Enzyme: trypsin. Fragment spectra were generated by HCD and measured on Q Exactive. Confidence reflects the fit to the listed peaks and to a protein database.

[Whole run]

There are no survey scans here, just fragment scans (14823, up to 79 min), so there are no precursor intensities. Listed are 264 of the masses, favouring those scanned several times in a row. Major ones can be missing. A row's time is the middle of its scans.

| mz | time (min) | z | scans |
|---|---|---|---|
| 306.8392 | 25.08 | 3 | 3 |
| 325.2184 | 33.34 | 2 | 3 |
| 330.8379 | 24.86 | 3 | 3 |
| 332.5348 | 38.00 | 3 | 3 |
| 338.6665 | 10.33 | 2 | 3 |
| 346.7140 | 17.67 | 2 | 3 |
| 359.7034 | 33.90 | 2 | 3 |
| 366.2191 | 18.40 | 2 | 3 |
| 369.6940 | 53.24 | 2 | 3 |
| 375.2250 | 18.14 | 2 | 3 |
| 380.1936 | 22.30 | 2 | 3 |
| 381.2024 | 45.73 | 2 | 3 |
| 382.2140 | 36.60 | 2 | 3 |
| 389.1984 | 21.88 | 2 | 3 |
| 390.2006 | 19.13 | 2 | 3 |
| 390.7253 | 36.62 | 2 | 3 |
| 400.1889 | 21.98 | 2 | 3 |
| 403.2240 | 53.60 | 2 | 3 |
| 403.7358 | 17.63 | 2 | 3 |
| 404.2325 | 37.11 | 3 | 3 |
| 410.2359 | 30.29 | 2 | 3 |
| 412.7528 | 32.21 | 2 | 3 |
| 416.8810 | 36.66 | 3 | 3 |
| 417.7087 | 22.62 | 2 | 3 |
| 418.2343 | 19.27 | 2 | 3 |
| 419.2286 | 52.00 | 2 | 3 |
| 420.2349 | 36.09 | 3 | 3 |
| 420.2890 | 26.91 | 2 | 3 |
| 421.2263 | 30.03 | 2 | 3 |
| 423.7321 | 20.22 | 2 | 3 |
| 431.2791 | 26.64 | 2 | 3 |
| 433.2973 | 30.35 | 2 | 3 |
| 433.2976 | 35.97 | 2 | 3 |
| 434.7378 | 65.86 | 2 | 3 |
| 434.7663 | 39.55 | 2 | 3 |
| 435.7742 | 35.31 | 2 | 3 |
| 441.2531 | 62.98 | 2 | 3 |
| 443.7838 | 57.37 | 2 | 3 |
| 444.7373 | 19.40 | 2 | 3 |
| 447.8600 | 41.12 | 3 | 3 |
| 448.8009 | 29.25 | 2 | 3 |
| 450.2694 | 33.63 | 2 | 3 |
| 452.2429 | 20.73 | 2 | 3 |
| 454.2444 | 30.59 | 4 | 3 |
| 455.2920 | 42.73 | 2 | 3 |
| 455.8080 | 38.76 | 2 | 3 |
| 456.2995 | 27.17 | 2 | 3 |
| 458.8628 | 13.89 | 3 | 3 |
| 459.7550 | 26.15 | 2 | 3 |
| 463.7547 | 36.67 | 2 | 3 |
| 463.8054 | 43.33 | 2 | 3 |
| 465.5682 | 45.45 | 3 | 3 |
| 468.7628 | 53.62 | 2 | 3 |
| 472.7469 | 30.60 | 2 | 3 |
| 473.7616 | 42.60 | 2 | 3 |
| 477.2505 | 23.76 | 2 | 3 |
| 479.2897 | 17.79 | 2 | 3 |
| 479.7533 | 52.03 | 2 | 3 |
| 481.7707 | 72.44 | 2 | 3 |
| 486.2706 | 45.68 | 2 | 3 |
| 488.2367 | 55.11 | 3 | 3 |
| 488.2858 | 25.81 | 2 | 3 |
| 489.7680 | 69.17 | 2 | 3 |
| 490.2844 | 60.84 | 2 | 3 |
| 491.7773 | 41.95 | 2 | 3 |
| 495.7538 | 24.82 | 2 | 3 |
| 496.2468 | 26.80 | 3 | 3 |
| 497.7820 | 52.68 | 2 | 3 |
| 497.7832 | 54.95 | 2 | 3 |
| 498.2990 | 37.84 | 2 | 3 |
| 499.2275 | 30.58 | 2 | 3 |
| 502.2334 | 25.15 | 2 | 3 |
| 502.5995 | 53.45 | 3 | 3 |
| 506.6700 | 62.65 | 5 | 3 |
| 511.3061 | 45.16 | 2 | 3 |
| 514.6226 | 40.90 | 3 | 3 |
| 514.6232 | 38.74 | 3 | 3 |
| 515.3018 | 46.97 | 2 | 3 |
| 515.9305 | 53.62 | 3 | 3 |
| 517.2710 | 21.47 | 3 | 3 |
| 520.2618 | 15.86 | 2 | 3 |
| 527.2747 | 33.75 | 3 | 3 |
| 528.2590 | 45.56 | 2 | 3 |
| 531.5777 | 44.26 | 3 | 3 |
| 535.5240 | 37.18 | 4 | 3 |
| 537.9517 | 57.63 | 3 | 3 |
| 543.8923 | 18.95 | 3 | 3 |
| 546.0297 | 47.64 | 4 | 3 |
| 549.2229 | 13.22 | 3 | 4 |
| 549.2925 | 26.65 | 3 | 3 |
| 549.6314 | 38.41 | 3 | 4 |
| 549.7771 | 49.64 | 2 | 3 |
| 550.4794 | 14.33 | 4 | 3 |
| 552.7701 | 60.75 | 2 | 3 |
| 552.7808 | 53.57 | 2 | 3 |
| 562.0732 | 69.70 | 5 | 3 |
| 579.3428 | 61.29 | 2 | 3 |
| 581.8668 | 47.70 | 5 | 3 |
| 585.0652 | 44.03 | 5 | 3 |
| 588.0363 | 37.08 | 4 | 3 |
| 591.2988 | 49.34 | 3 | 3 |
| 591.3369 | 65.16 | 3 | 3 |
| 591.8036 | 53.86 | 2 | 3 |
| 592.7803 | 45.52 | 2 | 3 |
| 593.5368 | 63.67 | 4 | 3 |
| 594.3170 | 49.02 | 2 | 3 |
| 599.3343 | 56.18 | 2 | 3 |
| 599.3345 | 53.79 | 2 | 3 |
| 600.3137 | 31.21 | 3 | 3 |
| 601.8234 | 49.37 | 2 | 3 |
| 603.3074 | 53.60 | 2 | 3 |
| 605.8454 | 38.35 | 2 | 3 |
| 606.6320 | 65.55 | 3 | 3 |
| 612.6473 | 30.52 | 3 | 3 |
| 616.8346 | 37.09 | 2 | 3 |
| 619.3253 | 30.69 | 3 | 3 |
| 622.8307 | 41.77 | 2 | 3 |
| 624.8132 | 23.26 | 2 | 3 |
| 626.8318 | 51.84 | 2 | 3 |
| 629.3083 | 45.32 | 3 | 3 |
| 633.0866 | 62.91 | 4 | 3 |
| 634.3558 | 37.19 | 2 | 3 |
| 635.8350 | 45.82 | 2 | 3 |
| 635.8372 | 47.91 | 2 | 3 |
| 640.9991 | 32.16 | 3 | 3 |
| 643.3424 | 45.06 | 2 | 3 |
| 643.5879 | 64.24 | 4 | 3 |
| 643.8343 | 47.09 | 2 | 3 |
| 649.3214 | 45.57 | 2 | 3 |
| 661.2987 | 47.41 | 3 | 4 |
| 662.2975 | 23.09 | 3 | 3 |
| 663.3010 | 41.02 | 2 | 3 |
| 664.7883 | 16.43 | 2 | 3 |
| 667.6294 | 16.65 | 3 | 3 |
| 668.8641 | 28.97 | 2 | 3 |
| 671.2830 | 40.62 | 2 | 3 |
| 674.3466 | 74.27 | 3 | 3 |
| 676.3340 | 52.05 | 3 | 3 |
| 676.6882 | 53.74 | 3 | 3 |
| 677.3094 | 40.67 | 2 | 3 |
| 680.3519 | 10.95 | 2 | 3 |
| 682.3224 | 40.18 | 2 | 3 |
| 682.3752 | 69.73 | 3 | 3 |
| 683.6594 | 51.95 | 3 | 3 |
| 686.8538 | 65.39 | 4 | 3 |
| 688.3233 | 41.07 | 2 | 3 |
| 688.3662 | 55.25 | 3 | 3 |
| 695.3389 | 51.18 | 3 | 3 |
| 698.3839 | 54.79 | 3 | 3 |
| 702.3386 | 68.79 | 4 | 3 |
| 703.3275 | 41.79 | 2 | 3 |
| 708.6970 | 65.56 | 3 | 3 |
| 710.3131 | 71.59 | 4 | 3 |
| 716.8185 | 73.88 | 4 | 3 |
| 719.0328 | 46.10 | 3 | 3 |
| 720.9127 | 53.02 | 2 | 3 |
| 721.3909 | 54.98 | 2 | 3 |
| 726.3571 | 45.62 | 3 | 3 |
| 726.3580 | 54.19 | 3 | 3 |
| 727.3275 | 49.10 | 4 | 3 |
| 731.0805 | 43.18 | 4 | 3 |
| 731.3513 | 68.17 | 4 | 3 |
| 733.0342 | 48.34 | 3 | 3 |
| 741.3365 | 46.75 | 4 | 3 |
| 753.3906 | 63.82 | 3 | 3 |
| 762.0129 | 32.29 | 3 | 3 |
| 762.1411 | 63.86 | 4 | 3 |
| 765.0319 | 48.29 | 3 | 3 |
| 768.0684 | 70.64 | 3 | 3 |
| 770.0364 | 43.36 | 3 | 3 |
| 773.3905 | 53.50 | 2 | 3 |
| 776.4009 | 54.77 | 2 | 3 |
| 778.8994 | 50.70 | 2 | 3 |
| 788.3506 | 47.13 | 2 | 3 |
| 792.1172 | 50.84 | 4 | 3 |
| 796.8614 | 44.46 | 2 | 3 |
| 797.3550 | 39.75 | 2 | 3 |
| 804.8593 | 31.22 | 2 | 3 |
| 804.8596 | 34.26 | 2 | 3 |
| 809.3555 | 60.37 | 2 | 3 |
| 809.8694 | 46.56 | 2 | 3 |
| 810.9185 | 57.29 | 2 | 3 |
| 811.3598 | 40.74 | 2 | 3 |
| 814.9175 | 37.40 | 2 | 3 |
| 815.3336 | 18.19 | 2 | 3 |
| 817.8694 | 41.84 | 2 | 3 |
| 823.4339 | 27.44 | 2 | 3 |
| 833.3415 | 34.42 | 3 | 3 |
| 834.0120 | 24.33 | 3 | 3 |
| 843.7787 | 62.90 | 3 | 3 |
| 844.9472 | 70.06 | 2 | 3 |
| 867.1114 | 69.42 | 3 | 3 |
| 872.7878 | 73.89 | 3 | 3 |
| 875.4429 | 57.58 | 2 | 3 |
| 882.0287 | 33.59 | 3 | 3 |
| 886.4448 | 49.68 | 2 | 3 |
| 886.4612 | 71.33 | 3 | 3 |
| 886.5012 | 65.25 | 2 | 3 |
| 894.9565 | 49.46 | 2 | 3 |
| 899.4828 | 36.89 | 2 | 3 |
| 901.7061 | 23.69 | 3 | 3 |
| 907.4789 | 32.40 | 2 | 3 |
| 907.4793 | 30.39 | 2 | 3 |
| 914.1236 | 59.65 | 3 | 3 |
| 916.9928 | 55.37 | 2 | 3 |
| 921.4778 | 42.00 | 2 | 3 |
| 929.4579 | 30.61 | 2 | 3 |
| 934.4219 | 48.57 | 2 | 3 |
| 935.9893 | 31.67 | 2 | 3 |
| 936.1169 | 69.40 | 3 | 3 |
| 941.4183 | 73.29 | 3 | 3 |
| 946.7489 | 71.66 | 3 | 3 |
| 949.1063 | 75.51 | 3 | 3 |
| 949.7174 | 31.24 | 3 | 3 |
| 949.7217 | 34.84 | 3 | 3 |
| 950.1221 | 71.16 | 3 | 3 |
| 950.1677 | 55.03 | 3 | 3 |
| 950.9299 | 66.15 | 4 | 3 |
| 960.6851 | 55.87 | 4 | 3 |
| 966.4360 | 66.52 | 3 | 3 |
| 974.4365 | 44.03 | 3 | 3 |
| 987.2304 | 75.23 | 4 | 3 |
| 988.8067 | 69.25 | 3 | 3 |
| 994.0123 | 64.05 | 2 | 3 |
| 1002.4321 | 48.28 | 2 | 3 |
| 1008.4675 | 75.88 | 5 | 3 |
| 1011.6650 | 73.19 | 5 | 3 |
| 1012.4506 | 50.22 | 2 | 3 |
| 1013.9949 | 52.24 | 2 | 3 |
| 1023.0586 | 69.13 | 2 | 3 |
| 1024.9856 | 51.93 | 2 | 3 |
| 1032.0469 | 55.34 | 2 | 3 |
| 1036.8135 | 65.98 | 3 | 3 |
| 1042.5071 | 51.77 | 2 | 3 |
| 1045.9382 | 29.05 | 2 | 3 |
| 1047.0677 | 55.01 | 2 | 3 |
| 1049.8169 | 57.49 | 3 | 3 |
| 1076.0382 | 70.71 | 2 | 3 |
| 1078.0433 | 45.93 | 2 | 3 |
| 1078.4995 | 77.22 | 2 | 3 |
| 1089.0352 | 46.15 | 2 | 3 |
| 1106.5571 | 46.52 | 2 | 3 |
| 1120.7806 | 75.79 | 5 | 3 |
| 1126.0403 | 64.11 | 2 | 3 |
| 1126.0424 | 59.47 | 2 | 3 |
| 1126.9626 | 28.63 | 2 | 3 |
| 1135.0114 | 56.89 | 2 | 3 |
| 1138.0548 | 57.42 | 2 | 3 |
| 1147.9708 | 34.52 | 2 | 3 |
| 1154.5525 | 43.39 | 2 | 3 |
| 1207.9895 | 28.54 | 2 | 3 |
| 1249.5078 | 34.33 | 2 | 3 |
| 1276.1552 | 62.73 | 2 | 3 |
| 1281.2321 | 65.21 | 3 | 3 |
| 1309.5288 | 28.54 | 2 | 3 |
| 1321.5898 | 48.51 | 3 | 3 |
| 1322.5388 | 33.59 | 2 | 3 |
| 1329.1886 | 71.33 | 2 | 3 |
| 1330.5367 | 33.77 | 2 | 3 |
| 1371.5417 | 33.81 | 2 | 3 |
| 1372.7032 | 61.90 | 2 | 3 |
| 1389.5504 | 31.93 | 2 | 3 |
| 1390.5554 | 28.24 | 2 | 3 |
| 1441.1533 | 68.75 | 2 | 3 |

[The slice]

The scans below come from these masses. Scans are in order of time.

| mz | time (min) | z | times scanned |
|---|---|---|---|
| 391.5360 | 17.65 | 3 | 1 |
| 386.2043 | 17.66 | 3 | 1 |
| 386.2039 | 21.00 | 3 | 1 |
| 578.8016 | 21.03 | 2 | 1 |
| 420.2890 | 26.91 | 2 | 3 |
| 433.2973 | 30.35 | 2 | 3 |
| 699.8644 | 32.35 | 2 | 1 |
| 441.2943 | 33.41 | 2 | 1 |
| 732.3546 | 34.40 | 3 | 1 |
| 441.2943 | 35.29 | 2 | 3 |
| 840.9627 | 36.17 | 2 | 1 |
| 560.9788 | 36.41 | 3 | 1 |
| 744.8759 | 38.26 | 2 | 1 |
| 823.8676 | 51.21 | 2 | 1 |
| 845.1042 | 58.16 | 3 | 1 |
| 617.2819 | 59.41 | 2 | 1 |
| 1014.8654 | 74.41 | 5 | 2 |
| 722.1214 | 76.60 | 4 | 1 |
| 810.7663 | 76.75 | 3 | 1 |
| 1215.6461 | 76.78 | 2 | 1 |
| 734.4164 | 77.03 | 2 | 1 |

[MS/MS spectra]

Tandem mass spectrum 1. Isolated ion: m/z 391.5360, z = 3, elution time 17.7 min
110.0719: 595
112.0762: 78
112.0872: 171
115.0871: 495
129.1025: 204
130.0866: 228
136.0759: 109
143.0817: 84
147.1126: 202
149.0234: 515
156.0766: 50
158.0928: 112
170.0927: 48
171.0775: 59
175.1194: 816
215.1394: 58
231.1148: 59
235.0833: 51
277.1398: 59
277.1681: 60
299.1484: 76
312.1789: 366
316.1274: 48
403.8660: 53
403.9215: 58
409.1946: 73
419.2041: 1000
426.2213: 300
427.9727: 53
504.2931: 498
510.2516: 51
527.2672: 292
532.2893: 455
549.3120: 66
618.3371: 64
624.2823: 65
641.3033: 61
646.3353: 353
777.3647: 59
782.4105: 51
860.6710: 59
Interpreted peaks: {"110.07": "immonium H", "112.09": "immonium R-NH3", "136.08": "immonium Y", "158.09": "y1-NH3", "175.12": "y1", "312.18": "y2", "409.19": "y3-NH3", "419.20": "b3", "426.22": "y3", "504.29": "a4", "527.27": "y4", "532.29": "b4", "618.34": "a5", "624.28": "y5-NH3", "646.34": "b5"}
Best hit: [Acetyl]-RYGLNTNHR
Match probability: 80%
Competing matches: something else (prob. 20%)

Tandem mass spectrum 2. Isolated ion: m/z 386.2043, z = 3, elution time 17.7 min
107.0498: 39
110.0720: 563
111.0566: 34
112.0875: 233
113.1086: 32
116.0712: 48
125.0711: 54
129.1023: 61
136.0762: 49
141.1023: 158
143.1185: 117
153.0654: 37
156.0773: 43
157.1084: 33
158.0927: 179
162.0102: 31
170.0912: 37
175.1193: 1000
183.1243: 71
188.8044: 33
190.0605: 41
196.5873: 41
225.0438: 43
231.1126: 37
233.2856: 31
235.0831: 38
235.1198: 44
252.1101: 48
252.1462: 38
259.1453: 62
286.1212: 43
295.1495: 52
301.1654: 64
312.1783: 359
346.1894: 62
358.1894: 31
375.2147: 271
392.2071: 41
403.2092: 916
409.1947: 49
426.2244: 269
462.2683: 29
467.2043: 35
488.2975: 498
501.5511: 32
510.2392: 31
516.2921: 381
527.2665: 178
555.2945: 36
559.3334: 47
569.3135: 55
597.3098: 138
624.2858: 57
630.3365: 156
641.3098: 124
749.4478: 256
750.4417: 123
Interpreted peaks: {"110.07": "immonium H", "112.09": "immonium R-NH3", "136.08": "immonium Y", "157.11": "y1-H2O", "158.09": "y1-NH3", "175.12": "y1", "183.12": "b1", "252.11": "NH internal", "295.15": "y2-NH3", "312.18": "y2", "346.19": "b2", "375.21": "a3", "403.21": "b3", "409.19": "y3-NH3", "426.22": "y3", "488.30": "a4", "510.24": "y4-NH3", "516.29": "b4", "527.27": "y4", "624.29": "y5-NH3", "630.34": "b5", "641.31": "y5"}
Best hit: [Delta:H(2)C(2)]-RYGLNTNHR
Match probability: 85%
Competing matches: something else (prob. 15%)

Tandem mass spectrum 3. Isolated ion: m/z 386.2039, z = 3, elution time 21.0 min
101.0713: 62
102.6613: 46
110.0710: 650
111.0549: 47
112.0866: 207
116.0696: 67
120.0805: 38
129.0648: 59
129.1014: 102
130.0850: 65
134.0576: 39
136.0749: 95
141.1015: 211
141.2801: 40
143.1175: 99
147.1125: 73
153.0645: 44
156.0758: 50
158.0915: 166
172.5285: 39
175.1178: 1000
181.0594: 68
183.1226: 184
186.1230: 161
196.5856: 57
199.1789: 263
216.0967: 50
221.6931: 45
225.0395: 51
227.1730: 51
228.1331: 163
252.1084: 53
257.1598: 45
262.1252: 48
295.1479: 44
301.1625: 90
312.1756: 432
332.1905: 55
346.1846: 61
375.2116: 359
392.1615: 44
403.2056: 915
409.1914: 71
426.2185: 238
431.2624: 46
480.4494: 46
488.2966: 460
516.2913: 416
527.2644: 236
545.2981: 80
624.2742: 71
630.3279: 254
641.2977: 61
Same precursor as scan 2, but 3 min later. Shared peaks include that scan's b2, b3, b4, b5, y1, y2, y3 and y4.
Interpreted peaks: {"110.07": "immonium H", "112.09": "immonium R-NH3", "136.07": "immonium Y", "158.09": "y1-NH3", "175.12": "y1", "183.12": "b1", "216.10": "NT internal", "228.13": "LN internal", "252.11": "NH internal", "295.15": "y2-NH3", "312.18": "y2", "346.18": "b2", "375.21": "a3", "403.21": "b3", "409.19": "y3-NH3", "426.22": "y3", "488.30": "a4", "516.29": "b4", "527.26": "y4", "624.27": "y5-NH3", "630.33": "b5"}
Best hit: [Delta:H(2)C(2)]-RYGLNTNHR
Match probability: 90%
Competing matches: none

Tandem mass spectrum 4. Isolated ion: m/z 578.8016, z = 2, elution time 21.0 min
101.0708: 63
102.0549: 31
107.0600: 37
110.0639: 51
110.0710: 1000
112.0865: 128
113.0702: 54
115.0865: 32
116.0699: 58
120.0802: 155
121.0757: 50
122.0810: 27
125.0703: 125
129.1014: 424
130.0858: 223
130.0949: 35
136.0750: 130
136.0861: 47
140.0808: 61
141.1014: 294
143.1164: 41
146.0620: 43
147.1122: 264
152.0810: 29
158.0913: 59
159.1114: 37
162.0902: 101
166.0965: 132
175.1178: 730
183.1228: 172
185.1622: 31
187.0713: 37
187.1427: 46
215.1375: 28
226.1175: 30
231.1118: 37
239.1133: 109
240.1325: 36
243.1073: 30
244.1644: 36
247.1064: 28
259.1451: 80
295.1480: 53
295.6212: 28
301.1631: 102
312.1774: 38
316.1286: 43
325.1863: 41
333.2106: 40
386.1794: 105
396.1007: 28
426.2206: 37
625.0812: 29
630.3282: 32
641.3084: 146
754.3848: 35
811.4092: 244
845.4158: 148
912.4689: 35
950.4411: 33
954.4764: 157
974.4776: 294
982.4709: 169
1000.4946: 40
The same neutral mass as scan 3, in a different charge state and at about the same time. The peaks in common include that scan's b1, b5, y1, y2 and y3.
Interpreted peaks: {"110.07": "immonium H", "112.09": "immonium R-NH3", "136.08": "immonium Y", "158.09": "y1-NH3", "175.12": "y1", "183.12": "b1", "295.15": "y2-NH3", "312.18": "y2", "386.18": "b3-NH3", "426.22": "y3", "630.33": "b5", "641.31": "y5", "754.38": "y6", "811.41": "y7", "845.42": "b7", "974.48": "y8", "982.47": "b8"}
Best hit: [Delta:H(2)C(2)]-RYGLNTNHR
Match probability: 85%
Competing matches: something else (prob. 15%)

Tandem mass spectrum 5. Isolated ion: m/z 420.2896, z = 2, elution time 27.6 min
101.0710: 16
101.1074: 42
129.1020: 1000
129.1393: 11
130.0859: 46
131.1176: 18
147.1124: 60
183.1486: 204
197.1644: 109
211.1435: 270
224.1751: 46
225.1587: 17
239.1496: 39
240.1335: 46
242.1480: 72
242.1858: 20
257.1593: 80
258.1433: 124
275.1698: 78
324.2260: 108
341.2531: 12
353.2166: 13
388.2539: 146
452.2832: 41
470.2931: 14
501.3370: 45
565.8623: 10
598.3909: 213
Interpreted peaks: {"101.07": "immonium Q", "101.11": "a1", "129.10": "y1-H2O", "130.09": "y1-NH3", "147.11": "y1", "224.18": "b2-H2O", "225.16": "b2-NH3", "242.19": "b2", "257.16": "y2-H2O", "258.14": "y2-NH3", "275.17": "y2", "324.23": "LPI internal", "388.25": "y3", "452.28": "PIIQ internal", "501.34": "y4", "598.39": "y5"}
Best hit: KLPIIQK
Match probability: 99%
Competing matches: none

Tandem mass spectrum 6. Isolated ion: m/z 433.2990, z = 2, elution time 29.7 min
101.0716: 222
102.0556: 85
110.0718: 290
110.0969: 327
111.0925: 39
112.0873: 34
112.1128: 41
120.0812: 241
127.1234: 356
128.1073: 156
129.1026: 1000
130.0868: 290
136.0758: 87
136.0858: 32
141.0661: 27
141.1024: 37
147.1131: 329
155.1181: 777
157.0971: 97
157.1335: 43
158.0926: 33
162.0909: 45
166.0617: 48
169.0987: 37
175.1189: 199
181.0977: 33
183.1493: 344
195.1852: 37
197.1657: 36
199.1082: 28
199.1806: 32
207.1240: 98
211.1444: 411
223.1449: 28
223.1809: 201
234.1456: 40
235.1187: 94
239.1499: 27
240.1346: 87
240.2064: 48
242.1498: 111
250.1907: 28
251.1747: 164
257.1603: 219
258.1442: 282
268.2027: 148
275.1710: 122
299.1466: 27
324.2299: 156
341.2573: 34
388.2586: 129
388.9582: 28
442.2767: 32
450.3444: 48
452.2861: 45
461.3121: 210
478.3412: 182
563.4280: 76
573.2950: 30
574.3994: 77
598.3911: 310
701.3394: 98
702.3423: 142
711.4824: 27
Compared with scan 5, the neutral mass is about 26.02 Da heavier. The peaks in common include that scan's y1, y2, y3 and y5. Moved by the same mass: scan 5's b2 to 268.20.
Interpreted peaks: {"101.07": "immonium Q", "127.12": "a1", "129.10": "y1-H2O", "130.09": "y1-NH3", "147.11": "y1", "155.12": "b1", "240.21": "a2", "250.19": "b2-H2O", "251.17": "y4^2+", "257.16": "y2-H2O", "258.14": "y2-NH3", "268.20": "b2", "275.17": "y2", "324.23": "LPI internal", "388.26": "y3", "450.34": "a4", "452.29": "PIIQ internal", "461.31": "b4-NH3", "478.34": "b4", "574.40": "b5-NH3", "598.39": "y5", "711.48": "y6"}
Best hit: [Delta:H(2)C(2)]-KLPIIQK
Match probability: 90%
Competing matches: none

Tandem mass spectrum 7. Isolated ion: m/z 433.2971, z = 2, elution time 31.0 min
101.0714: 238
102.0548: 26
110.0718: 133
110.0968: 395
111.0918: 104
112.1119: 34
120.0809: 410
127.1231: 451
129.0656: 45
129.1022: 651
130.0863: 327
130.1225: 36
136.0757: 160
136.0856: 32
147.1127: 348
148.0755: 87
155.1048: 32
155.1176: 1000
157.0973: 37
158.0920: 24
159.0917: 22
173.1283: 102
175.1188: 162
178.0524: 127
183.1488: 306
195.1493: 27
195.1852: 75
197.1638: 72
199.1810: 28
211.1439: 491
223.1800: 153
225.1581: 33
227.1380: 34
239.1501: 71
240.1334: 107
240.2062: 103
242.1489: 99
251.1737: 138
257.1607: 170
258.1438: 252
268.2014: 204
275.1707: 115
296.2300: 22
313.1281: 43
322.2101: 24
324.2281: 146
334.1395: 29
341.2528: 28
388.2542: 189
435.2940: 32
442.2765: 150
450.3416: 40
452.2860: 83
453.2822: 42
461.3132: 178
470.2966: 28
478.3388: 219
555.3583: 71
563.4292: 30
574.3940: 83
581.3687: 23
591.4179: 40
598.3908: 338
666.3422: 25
Same precursor as scan 6. The peaks in common include scan 6's b1, b2, b4, y1, y2, y3, y4^2+ and y5.
Interpreted peaks: {"101.07": "immonium Q", "127.12": "a1", "129.10": "y1-H2O", "130.09": "y1-NH3", "147.11": "y1", "155.12": "b1", "183.15": "LP-CO internal", "211.14": "LP internal", "240.21": "a2", "242.15": "IQ internal", "251.17": "y4^2+", "257.16": "y2-H2O", "258.14": "y2-NH3", "268.20": "b2", "275.17": "y2", "324.23": "LPI internal", "388.25": "y3", "450.34": "a4", "452.29": "PIIQ internal", "461.31": "b4-NH3", "478.34": "b4", "563.43": "a5", "574.39": "b5-NH3", "581.37": "y5-NH3", "591.42": "b5", "598.39": "y5"}
Best hit: [Delta:H(2)C(2)]-KLPIIQK
Match probability: 90%
Competing matches: none

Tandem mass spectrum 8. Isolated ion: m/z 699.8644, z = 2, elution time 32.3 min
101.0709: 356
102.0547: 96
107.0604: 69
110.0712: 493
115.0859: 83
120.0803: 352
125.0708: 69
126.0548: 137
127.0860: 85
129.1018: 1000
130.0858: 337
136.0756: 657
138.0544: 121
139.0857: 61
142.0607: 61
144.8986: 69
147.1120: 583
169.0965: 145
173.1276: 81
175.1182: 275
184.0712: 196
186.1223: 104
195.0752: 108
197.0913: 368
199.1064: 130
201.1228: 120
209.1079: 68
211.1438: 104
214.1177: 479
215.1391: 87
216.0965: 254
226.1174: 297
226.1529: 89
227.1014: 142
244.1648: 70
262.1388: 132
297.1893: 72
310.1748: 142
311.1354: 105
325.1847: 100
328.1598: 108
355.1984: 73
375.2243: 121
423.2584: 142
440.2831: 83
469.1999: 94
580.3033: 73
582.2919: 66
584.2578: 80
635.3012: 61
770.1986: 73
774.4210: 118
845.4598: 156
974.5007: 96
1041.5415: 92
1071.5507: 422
Interpreted peaks: {"102.05": "immonium E", "129.10": "y1-H2O", "130.09": "y1-NH3", "147.11": "y1", "186.12": "a2", "197.09": "b2-NH3", "214.12": "b2", "262.14": "y2", "311.14": "b3-NH3", "328.16": "b3", "375.22": "y3", "774.42": "y7", "845.46": "y8", "974.50": "y9", "1071.55": "y10"}
Best hit: VNNPEATNALIDK
Match probability: 99%
Competing matches: none

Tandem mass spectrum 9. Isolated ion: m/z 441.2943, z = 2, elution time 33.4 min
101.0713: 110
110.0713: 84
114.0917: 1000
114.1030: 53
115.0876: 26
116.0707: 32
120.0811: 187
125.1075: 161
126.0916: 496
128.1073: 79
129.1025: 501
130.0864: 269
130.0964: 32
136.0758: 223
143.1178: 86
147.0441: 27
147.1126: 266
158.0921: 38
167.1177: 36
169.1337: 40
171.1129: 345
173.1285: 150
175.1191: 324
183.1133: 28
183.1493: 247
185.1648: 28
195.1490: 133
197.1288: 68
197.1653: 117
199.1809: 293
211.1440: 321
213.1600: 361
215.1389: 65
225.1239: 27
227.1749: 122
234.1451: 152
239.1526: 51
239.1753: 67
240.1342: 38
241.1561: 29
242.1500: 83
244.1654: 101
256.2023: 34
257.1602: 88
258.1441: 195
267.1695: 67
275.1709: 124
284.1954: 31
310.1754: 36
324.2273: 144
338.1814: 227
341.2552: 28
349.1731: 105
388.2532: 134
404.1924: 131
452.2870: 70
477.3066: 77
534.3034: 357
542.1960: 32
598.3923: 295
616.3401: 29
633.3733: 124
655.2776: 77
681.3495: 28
Relative to scan 5, the neutral mass is about 42.01 Da heavier. Shared peaks include scan 5's y1, y2, y3 and y5. Moved by the same mass: scan 5's b2 to 284.20.
Interpreted peaks: {"101.07": "immonium Q", "129.10": "y1-H2O", "130.09": "y1-NH3", "143.12": "a1", "147.11": "y1", "171.11": "b1", "256.20": "a2", "257.16": "y2-H2O", "258.14": "y2-NH3", "267.17": "b2-NH3", "275.17": "y2", "284.20": "b2", "324.23": "LPI internal", "388.25": "y3", "452.29": "PIIQ internal", "477.31": "b4-NH3", "598.39": "y5"}
Best hit: [Acetyl]-KLPIIQK
Match probability: 90%
Competing matches: none

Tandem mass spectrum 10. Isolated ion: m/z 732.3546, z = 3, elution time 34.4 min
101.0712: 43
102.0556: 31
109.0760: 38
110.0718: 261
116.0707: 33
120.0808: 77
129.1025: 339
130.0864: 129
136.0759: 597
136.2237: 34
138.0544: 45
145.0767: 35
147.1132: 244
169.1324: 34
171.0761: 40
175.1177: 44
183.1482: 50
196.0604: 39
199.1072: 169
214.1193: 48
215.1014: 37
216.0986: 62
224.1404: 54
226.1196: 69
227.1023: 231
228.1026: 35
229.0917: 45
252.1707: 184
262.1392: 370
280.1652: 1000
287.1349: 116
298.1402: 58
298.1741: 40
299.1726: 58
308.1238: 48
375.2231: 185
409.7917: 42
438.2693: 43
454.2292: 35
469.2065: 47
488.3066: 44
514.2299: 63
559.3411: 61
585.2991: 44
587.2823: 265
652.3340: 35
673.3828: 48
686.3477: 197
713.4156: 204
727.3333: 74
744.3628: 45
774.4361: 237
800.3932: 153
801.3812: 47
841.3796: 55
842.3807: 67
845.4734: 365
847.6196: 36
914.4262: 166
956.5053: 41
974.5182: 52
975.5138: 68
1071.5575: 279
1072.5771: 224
Interpreted peaks: {"102.06": "immonium E", "129.10": "y1-H2O", "130.09": "y1-NH3", "136.08": "immonium Y", "147.11": "y1", "262.14": "y2", "287.13": "ATN internal", "298.14": "PEA internal", "299.17": "NAL internal", "308.12": "SGY internal", "375.22": "y3", "488.31": "y4", "559.34": "y5", "585.30": "y11-NH3^2+", "673.38": "y6", "774.44": "y7", "801.38": "y15-H2O^2+", "845.47": "y8", "956.51": "y9-H2O", "974.52": "y9", "1071.56": "y10"}
Best hit: PMIM[Oxidation]SGYVNDPEATNALIDK
Match probability: 60%
Competing matches: PM[Oxidation]IMSGYVNDPEATNALIDK (prob. 30%)

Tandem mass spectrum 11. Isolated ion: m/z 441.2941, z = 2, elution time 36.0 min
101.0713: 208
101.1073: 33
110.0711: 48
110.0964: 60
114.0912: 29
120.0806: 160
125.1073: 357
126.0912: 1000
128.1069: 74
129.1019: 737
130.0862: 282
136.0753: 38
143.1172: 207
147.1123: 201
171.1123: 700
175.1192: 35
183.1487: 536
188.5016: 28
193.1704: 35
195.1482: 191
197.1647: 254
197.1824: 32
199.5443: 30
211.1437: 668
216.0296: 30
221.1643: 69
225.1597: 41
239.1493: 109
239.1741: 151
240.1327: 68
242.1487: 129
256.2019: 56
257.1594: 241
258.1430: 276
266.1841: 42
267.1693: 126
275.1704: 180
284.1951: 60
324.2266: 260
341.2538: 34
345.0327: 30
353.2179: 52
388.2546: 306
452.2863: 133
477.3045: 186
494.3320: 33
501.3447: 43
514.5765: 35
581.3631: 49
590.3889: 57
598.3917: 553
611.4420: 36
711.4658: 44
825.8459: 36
Same precursor as scan 9, but 3 min later. Shared peaks include scan 9's b1, b2, y1, y2, y3 and y5.
Interpreted peaks: {"101.07": "immonium Q", "101.11": "immonium K", "129.10": "y1-H2O", "130.09": "y1-NH3", "143.12": "a1", "147.11": "y1", "171.11": "b1", "256.20": "a2", "257.16": "y2-H2O", "258.14": "y2-NH3", "266.18": "b2-H2O", "267.17": "b2-NH3", "275.17": "y2", "284.20": "b2", "324.23": "LPI internal", "388.25": "y3", "452.29": "PIIQ internal", "477.30": "b4-NH3", "494.33": "b4", "581.36": "y5-NH3", "590.39": "b5-NH3", "598.39": "y5"}
Best hit: [Acetyl]-KLPIIQK
Match probability: 90%
Competing matches: none

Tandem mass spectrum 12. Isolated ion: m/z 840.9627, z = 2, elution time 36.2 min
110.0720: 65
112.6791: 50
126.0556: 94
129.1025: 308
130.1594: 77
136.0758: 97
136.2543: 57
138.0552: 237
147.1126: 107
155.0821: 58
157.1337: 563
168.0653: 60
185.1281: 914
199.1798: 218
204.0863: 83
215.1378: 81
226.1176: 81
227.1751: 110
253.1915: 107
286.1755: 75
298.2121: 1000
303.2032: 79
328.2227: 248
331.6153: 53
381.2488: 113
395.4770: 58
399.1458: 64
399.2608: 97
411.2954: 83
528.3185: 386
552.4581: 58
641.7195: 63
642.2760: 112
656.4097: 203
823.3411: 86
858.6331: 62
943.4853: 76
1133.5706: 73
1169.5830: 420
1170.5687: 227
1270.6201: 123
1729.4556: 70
Interpreted peaks: {"129.10": "y1-H2O", "147.11": "y1", "155.08": "PG internal", "157.13": "a2", "185.13": "b2", "199.18": "IL-CO internal", "215.14": "IT internal", "226.12": "PGA internal", "227.18": "IL internal", "286.18": "y3-NH3", "298.21": "b3", "303.20": "y3", "328.22": "LIT internal", "411.30": "b4", "528.32": "y6", "642.28": "PEGDDK internal", "656.41": "y7", "943.49": "y10", "1169.58": "y12", "1270.62": "y13"}
Best hit: AILITPEGDDKPGAVGK
Match probability: 99%
Competing matches: none

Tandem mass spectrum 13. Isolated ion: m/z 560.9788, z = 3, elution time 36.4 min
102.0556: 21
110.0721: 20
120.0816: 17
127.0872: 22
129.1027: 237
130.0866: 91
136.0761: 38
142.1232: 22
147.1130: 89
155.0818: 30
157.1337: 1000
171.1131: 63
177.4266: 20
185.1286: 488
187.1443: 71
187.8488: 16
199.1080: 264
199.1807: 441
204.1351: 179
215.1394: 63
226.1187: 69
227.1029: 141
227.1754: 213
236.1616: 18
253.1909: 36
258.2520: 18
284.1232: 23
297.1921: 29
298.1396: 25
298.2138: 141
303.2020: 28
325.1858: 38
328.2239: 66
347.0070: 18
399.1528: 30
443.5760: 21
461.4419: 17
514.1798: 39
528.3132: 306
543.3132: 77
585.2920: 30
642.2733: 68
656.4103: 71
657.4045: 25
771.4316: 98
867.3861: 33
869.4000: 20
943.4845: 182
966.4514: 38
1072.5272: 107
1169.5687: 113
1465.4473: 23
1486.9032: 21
Same neutral mass as scan 12, in a different charge state and at about the same time. Shared peaks include scan 12's b2, b3, y1, y3, y6, y7, y10 and y12.
Interpreted peaks: {"102.06": "immonium E", "127.09": "PG-CO internal", "129.10": "y1-H2O", "130.09": "y1-NH3", "147.11": "y1", "155.08": "PG internal", "157.13": "a2", "171.11": "AV internal", "185.13": "b2", "187.14": "IT-CO internal", "199.11": "TP internal", "199.18": "IL-CO internal", "204.14": "y2", "215.14": "IT internal", "226.12": "PGA internal", "227.10": "PE internal", "227.18": "IL internal", "284.12": "PEG internal", "298.21": "b3", "303.20": "y3", "325.19": "PGAV internal", "328.22": "LIT internal", "399.15": "PEGD internal", "514.18": "PEGDD internal", "528.31": "y6", "585.29": "y12^2+", "642.27": "PEGDDK internal", "656.41": "y7", "771.43": "y8", "943.48": "y10", "1072.53": "y11", "1169.57": "y12"}
Best hit: AILITPEGDDKPGAVGK
Match probability: 99%
Competing matches: none

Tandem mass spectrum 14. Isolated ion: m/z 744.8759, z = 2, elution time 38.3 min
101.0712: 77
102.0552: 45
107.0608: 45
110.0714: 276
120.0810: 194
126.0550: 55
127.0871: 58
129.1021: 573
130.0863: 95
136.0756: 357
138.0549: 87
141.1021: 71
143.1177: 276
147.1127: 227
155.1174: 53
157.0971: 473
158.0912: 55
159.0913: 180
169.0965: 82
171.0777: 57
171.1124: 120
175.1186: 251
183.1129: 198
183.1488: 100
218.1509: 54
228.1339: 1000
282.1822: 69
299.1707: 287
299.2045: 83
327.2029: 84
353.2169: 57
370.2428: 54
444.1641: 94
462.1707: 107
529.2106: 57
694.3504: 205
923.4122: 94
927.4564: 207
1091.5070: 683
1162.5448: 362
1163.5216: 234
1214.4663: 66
Interpreted peaks: {"102.06": "immonium E", "129.10": "a2", "136.08": "immonium Y", "141.10": "AP-CO internal", "143.12": "VA-CO internal", "157.10": "b2", "158.09": "y1-NH3", "169.10": "AP internal", "171.11": "VA internal", "175.12": "y1", "228.13": "b3", "299.20": "a4", "327.20": "b4", "694.35": "y5", "923.41": "y7", "1091.51": "y9", "1162.54": "y10"}
Best hit: GVAVAPANDIYNER
Match probability: 99%
Competing matches: none

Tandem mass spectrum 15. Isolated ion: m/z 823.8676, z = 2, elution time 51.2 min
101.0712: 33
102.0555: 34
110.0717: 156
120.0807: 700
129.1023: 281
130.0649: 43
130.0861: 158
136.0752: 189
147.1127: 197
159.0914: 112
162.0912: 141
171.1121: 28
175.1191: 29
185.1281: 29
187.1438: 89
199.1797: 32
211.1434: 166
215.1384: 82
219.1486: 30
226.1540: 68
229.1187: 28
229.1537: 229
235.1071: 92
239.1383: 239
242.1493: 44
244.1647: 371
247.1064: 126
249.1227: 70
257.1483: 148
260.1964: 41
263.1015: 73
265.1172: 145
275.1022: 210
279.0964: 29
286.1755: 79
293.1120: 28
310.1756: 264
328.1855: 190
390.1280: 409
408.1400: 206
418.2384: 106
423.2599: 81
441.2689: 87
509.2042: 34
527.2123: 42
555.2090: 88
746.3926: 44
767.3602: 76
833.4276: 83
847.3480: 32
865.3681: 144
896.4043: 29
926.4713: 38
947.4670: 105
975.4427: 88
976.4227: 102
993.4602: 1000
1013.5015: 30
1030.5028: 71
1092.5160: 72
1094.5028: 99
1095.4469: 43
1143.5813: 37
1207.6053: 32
Interpreted peaks: {"102.06": "a1", "120.08": "immonium F", "129.10": "y1-H2O", "130.09": "y1-NH3", "136.08": "immonium Y", "147.11": "y1", "235.11": "SF internal", "263.10": "DF internal", "265.12": "a2", "275.10": "b2-H2O", "279.10": "YD internal", "293.11": "b2", "390.13": "b3-H2O", "408.14": "b3", "418.24": "y3", "527.21": "a4", "555.21": "b4", "767.36": "y6", "896.40": "y7", "975.44": "y8-H2O", "976.42": "y8-NH3", "993.46": "y8", "1092.52": "y9"}
Best hit: EYDFVPESFDRDK
Match probability: 99%
Competing matches: none

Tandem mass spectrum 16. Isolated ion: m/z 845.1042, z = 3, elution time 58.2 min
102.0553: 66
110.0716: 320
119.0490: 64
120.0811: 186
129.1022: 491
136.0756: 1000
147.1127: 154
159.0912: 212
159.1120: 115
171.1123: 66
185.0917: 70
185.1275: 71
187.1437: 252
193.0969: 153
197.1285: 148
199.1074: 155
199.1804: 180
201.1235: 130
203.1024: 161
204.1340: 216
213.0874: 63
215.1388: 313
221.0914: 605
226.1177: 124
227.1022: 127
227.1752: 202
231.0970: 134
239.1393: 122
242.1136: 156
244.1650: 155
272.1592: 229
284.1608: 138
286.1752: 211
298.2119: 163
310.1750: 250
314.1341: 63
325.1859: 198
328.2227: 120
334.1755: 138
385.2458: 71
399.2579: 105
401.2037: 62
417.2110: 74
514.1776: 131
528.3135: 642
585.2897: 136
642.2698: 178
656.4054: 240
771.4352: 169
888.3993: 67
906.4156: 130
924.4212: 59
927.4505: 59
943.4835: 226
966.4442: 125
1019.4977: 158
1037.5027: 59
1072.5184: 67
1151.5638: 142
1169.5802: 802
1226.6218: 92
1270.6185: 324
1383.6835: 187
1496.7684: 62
Compared with scan 13, the neutral mass is about 852.38 Da heavier. Shared peaks include that scan's y2, y6, y7, y8, y10, y11, y12 and y12^2+. Shifted by that mass: that scan's b2 to 1037.50 (b10 here).
Interpreted peaks: {"102.06": "immonium E", "129.10": "y1-H2O", "136.08": "immonium Y", "147.11": "y1", "171.11": "GL internal", "185.09": "TT-H2O internal", "185.13": "AI internal", "187.14": "LT-CO internal", "193.10": "a2", "197.13": "LT-H2O internal", "199.11": "TP internal", "199.18": "IL-CO internal", "203.10": "TT internal", "204.13": "y2", "213.09": "TE-H2O internal", "215.14": "LT internal", "221.09": "b2", "226.12": "PGA internal", "227.10": "PE internal", "227.18": "IL internal", "231.10": "TE internal", "272.16": "GLT internal", "286.18": "y3-NH3", "298.21": "AIL internal", "325.19": "PGAV internal", "328.22": "LIT internal", "334.18": "b3", "385.25": "SAIL internal", "401.20": "GLTE internal", "417.21": "b4-H2O", "514.18": "PEGDD internal", "528.31": "y6", "585.29": "y12^2+", "642.27": "PEGDDK internal", "656.41": "y7", "771.44": "y8", "906.42": "b9-H2O", "924.42": "b9", "943.48": "y10", "1019.50": "b10-H2O", "1037.50": "b10", "1072.52": "y11", "1151.56": "y12-H2O", "1169.58": "y12", "1270.62": "y13", "1496.77": "y15"}
Best hit: YGLTETTSAILITPEGDDKPGAVGK
Match probability: 99%
Competing matches: none

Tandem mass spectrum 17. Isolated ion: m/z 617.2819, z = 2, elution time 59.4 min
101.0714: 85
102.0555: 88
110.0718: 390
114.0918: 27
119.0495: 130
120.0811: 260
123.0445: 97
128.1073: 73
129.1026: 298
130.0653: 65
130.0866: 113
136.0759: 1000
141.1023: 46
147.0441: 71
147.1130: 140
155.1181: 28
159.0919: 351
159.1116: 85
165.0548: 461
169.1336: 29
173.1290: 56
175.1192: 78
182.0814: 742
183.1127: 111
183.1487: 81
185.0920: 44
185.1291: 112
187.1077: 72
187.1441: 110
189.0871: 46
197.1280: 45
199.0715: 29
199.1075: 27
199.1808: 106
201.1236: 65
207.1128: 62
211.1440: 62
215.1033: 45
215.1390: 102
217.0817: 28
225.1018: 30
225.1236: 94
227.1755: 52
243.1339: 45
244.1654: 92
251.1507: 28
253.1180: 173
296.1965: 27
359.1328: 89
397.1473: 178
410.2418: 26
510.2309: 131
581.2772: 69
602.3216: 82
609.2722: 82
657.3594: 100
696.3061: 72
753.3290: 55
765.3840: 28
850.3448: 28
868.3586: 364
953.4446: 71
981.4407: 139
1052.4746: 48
Interpreted peaks: {"110.07": "immonium H", "136.08": "immonium Y", "159.09": "immonium W", "182.08": "y1", "185.13": "IA internal", "251.15": "LH internal", "253.12": "y2", "359.13": "b3", "397.15": "HSGD internal", "581.28": "a5", "609.27": "b5", "696.31": "b6", "753.33": "b7", "850.34": "b8-H2O", "868.36": "b8", "953.44": "a9", "981.44": "b9", "1052.47": "b10"}
Best hit: DGWLHSGDIAY
Match probability: 50%
Competing matches: DGWLHSGDLAY (prob. 50%)

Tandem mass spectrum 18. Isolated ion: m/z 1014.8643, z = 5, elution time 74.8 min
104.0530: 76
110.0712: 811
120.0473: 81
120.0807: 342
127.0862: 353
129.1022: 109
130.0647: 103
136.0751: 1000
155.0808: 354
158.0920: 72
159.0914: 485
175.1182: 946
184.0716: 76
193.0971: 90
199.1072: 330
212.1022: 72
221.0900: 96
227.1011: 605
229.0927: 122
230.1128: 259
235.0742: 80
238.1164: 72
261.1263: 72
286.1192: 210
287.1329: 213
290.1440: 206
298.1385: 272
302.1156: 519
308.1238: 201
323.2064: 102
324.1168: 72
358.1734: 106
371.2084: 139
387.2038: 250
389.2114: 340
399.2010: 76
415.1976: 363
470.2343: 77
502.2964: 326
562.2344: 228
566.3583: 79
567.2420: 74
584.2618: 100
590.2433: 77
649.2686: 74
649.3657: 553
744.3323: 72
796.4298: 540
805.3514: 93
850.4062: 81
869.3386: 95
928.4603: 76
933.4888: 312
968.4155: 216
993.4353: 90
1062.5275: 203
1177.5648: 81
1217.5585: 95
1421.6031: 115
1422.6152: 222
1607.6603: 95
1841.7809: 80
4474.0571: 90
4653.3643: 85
Interpreted peaks: none made
Best hit: none found

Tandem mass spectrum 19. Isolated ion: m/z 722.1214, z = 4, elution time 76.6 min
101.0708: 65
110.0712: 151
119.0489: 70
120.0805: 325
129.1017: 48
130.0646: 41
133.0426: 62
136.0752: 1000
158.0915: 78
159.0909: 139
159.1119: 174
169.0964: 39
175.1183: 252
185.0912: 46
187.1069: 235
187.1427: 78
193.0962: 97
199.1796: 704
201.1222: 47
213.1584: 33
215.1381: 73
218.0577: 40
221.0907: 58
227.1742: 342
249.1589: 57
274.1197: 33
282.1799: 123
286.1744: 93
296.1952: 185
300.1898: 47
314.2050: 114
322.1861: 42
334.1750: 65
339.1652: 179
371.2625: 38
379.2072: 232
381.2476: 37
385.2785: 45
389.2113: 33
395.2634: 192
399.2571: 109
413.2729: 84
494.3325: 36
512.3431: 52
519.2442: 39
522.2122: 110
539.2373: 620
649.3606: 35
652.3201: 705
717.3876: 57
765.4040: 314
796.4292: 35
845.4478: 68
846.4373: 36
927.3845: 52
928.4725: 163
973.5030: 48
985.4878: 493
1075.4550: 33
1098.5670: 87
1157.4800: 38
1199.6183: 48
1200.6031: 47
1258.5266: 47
Interpreted peaks: {"110.07": "immonium H", "120.08": "immonium F", "133.04": "immonium C(cam)", "136.08": "immonium Y", "158.09": "y1-NH3", "159.11": "SV-CO internal", "169.10": "SV-H2O internal", "175.12": "y1", "187.11": "SV internal", "187.14": "TL-CO internal", "193.10": "GY-CO internal", "199.18": "a2", "201.12": "LS internal", "215.14": "TL internal", "218.06": "C[Carbamidomethyl]G internal", "221.09": "GY internal", "227.17": "b2", "274.12": "IC[Carbamidomethyl] internal", "282.18": "LSV-H2O internal", "286.17": "SVV internal", "296.20": "b3-H2O", "300.19": "LSV internal", "314.21": "b3", "322.19": "y2", "334.18": "LGY internal", "379.21": "y3", "385.28": "a4", "395.26": "b4-H2O", "399.26": "LSVV internal", "413.27": "b4", "494.33": "b5-H2O", "512.34": "b5", "519.24": "PFHH internal", "522.21": "y4-NH3", "539.24": "y4", "652.32": "y5", "765.40": "y6", "928.47": "y7", "985.49": "y8", "1098.57": "y9", "1199.62": "y10"}
Best hit: ILSVVPFHHGFGM[Oxidation]FTTLGYLIC[Carbamidomethyl]GFR
Match probability: 75%
Competing matches: ILSVVPFHH[Oxidation]GFGMFTTLGYLIC[Carbamidomethyl]GFR (prob. 10%); ILSVVPFH[Oxidation]HGFGMFTTLGYLIC[Carbamidomethyl]GFR (prob. 10%)

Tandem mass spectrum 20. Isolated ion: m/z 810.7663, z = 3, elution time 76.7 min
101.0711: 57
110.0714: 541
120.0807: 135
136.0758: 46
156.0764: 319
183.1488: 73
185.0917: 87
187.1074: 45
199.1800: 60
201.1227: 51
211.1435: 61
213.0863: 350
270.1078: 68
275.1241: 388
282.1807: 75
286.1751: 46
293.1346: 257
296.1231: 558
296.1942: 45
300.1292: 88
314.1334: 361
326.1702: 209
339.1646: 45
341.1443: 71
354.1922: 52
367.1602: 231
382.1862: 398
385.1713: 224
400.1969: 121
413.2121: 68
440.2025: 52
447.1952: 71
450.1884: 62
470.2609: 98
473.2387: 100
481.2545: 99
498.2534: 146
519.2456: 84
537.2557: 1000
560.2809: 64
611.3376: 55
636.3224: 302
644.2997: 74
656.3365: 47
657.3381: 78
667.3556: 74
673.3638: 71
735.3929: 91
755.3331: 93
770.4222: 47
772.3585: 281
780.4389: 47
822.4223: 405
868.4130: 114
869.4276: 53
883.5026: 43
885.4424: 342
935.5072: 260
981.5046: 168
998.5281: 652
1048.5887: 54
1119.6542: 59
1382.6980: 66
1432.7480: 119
Interpreted peaks: {"101.07": "immonium Q", "110.07": "immonium H", "120.08": "immonium F", "156.08": "y1", "183.15": "PI-CO internal", "185.09": "a2", "187.11": "SV internal", "201.12": "LS internal", "211.14": "PI internal", "213.09": "b2", "275.12": "y2-H2O", "286.18": "TAI internal", "293.13": "y2", "296.12": "PDT-H2O internal", "296.19": "VVP internal", "300.13": "GNQ internal", "314.13": "PDT internal", "326.17": "b3", "382.19": "PFH internal", "385.17": "PDTA internal", "413.21": "GNQI internal", "440.20": "y3", "447.20": "FGNQ internal", "473.24": "b4", "481.25": "VPFH internal", "498.25": "PDTAI internal", "519.25": "y4-H2O", "537.26": "y4", "611.34": "PDTAIL internal", "636.32": "y5", "644.30": "b6", "657.34": "PIFGNQ internal", "735.39": "y6", "755.33": "b7-NH3", "772.36": "b7", "822.42": "y7", "868.41": "b8-NH3", "885.44": "b8", "935.51": "y8", "981.50": "b9-NH3", "998.53": "b9", "1048.59": "y9", "1382.70": "b13", "1432.75": "y13"}
Best hit: DPIFGNQIIPDTAILSVVPFHH
Match probability: 99%
Competing matches: none

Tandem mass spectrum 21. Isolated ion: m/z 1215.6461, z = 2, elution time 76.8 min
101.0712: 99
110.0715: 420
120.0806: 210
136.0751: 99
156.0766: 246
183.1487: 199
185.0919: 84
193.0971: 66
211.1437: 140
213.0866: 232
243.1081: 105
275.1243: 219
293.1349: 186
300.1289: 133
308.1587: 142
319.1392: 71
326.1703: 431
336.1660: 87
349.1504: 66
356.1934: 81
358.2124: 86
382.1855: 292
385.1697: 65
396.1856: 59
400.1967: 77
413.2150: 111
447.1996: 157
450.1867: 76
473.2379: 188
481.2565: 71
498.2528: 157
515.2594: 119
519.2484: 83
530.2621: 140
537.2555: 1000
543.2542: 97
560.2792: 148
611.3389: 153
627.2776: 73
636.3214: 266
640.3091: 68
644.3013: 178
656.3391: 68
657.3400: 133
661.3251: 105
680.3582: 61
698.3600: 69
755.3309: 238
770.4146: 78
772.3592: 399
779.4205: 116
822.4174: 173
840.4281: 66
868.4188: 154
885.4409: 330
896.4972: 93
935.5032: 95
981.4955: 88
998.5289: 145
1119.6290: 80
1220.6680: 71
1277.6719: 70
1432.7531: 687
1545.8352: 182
The same neutral mass as scan 20, at another charge and at about the same time. Shared peaks include that scan's b9, y1, y2, y4, y5, y7, y8 and y13.
Interpreted peaks: {"101.07": "immonium Q", "110.07": "immonium H", "120.08": "immonium F", "156.08": "y1", "183.15": "PI-CO internal", "185.09": "a2", "211.14": "PI internal", "213.09": "b2", "243.11": "NQ internal", "275.12": "y2-H2O", "293.13": "y2", "300.13": "GNQ internal", "308.16": "b3-H2O", "319.14": "FGN internal", "326.17": "b3", "356.19": "NQI internal", "358.21": "PIF internal", "382.19": "PFH internal", "385.17": "PDTA internal", "413.22": "GNQI internal", "447.20": "FGNQ internal", "473.24": "b4", "481.26": "VPFH internal", "498.25": "PDTAI internal", "519.25": "y4-H2O", "530.26": "b5", "537.26": "y4", "611.34": "PDTAIL internal", "627.28": "b6-NH3", "636.32": "y5", "644.30": "b6", "755.33": "b7-NH3", "772.36": "b7", "822.42": "y7", "868.42": "b8-NH3", "885.44": "b8", "935.50": "y8", "981.50": "b9-NH3", "998.53": "b9", "1119.63": "y10", "1220.67": "y11", "1432.75": "y13", "1545.84": "y14"}
Best hit: DPIFGNQIIPDTAILSVVPFHH
Match probability: 99%
Competing matches: none

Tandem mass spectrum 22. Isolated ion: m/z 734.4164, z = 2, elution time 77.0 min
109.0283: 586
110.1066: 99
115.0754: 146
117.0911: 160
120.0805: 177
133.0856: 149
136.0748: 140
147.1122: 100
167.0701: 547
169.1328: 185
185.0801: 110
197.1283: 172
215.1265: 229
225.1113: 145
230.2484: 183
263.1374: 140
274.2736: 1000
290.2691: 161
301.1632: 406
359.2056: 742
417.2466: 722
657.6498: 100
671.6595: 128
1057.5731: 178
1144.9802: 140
Interpreted peaks: none made
Best hit: none found

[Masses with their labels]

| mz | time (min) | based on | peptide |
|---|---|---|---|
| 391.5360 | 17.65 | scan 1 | [Acetyl]-RYGLNTNHR (uncertain) |
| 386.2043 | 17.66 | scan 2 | [Delta:H(2)C(2)]-RYGLNTNHR |
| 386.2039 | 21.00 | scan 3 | [Delta:H(2)C(2)]-RYGLNTNHR |
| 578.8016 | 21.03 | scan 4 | [Delta:H(2)C(2)]-RYGLNTNHR |
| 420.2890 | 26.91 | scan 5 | KLPIIQK |
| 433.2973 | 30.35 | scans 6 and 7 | [Delta:H(2)C(2)]-KLPIIQK |
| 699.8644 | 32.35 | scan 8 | VNNPEATNALIDK |
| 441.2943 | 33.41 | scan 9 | [Acetyl]-KLPIIQK |
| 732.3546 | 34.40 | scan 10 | PMIM[Oxidation]SGYVNDPEATNALIDK (site uncertain) |
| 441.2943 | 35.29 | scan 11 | [Acetyl]-KLPIIQK |
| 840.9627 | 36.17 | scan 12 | AILITPEGDDKPGAVGK |
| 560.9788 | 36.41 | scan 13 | AILITPEGDDKPGAVGK |
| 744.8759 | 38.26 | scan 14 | GVAVAPANDIYNER |
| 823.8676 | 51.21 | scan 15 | EYDFVPESFDRDK |
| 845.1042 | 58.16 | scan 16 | YGLTETTSAILITPEGDDKPGAVGK |
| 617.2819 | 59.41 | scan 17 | DGWLHSGDIAY (I or L uncertain) |
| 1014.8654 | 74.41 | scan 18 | no label |
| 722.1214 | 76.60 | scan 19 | ILSVVPFHHGFGM[Oxidation]FTTLGYLIC[Carbamidomethyl]GFR (site uncertain) |
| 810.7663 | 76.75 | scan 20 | DPIFGNQIIPDTAILSVVPFHH |
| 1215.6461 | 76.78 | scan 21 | DPIFGNQIIPDTAILSVVPFHH |
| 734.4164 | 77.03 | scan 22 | no label |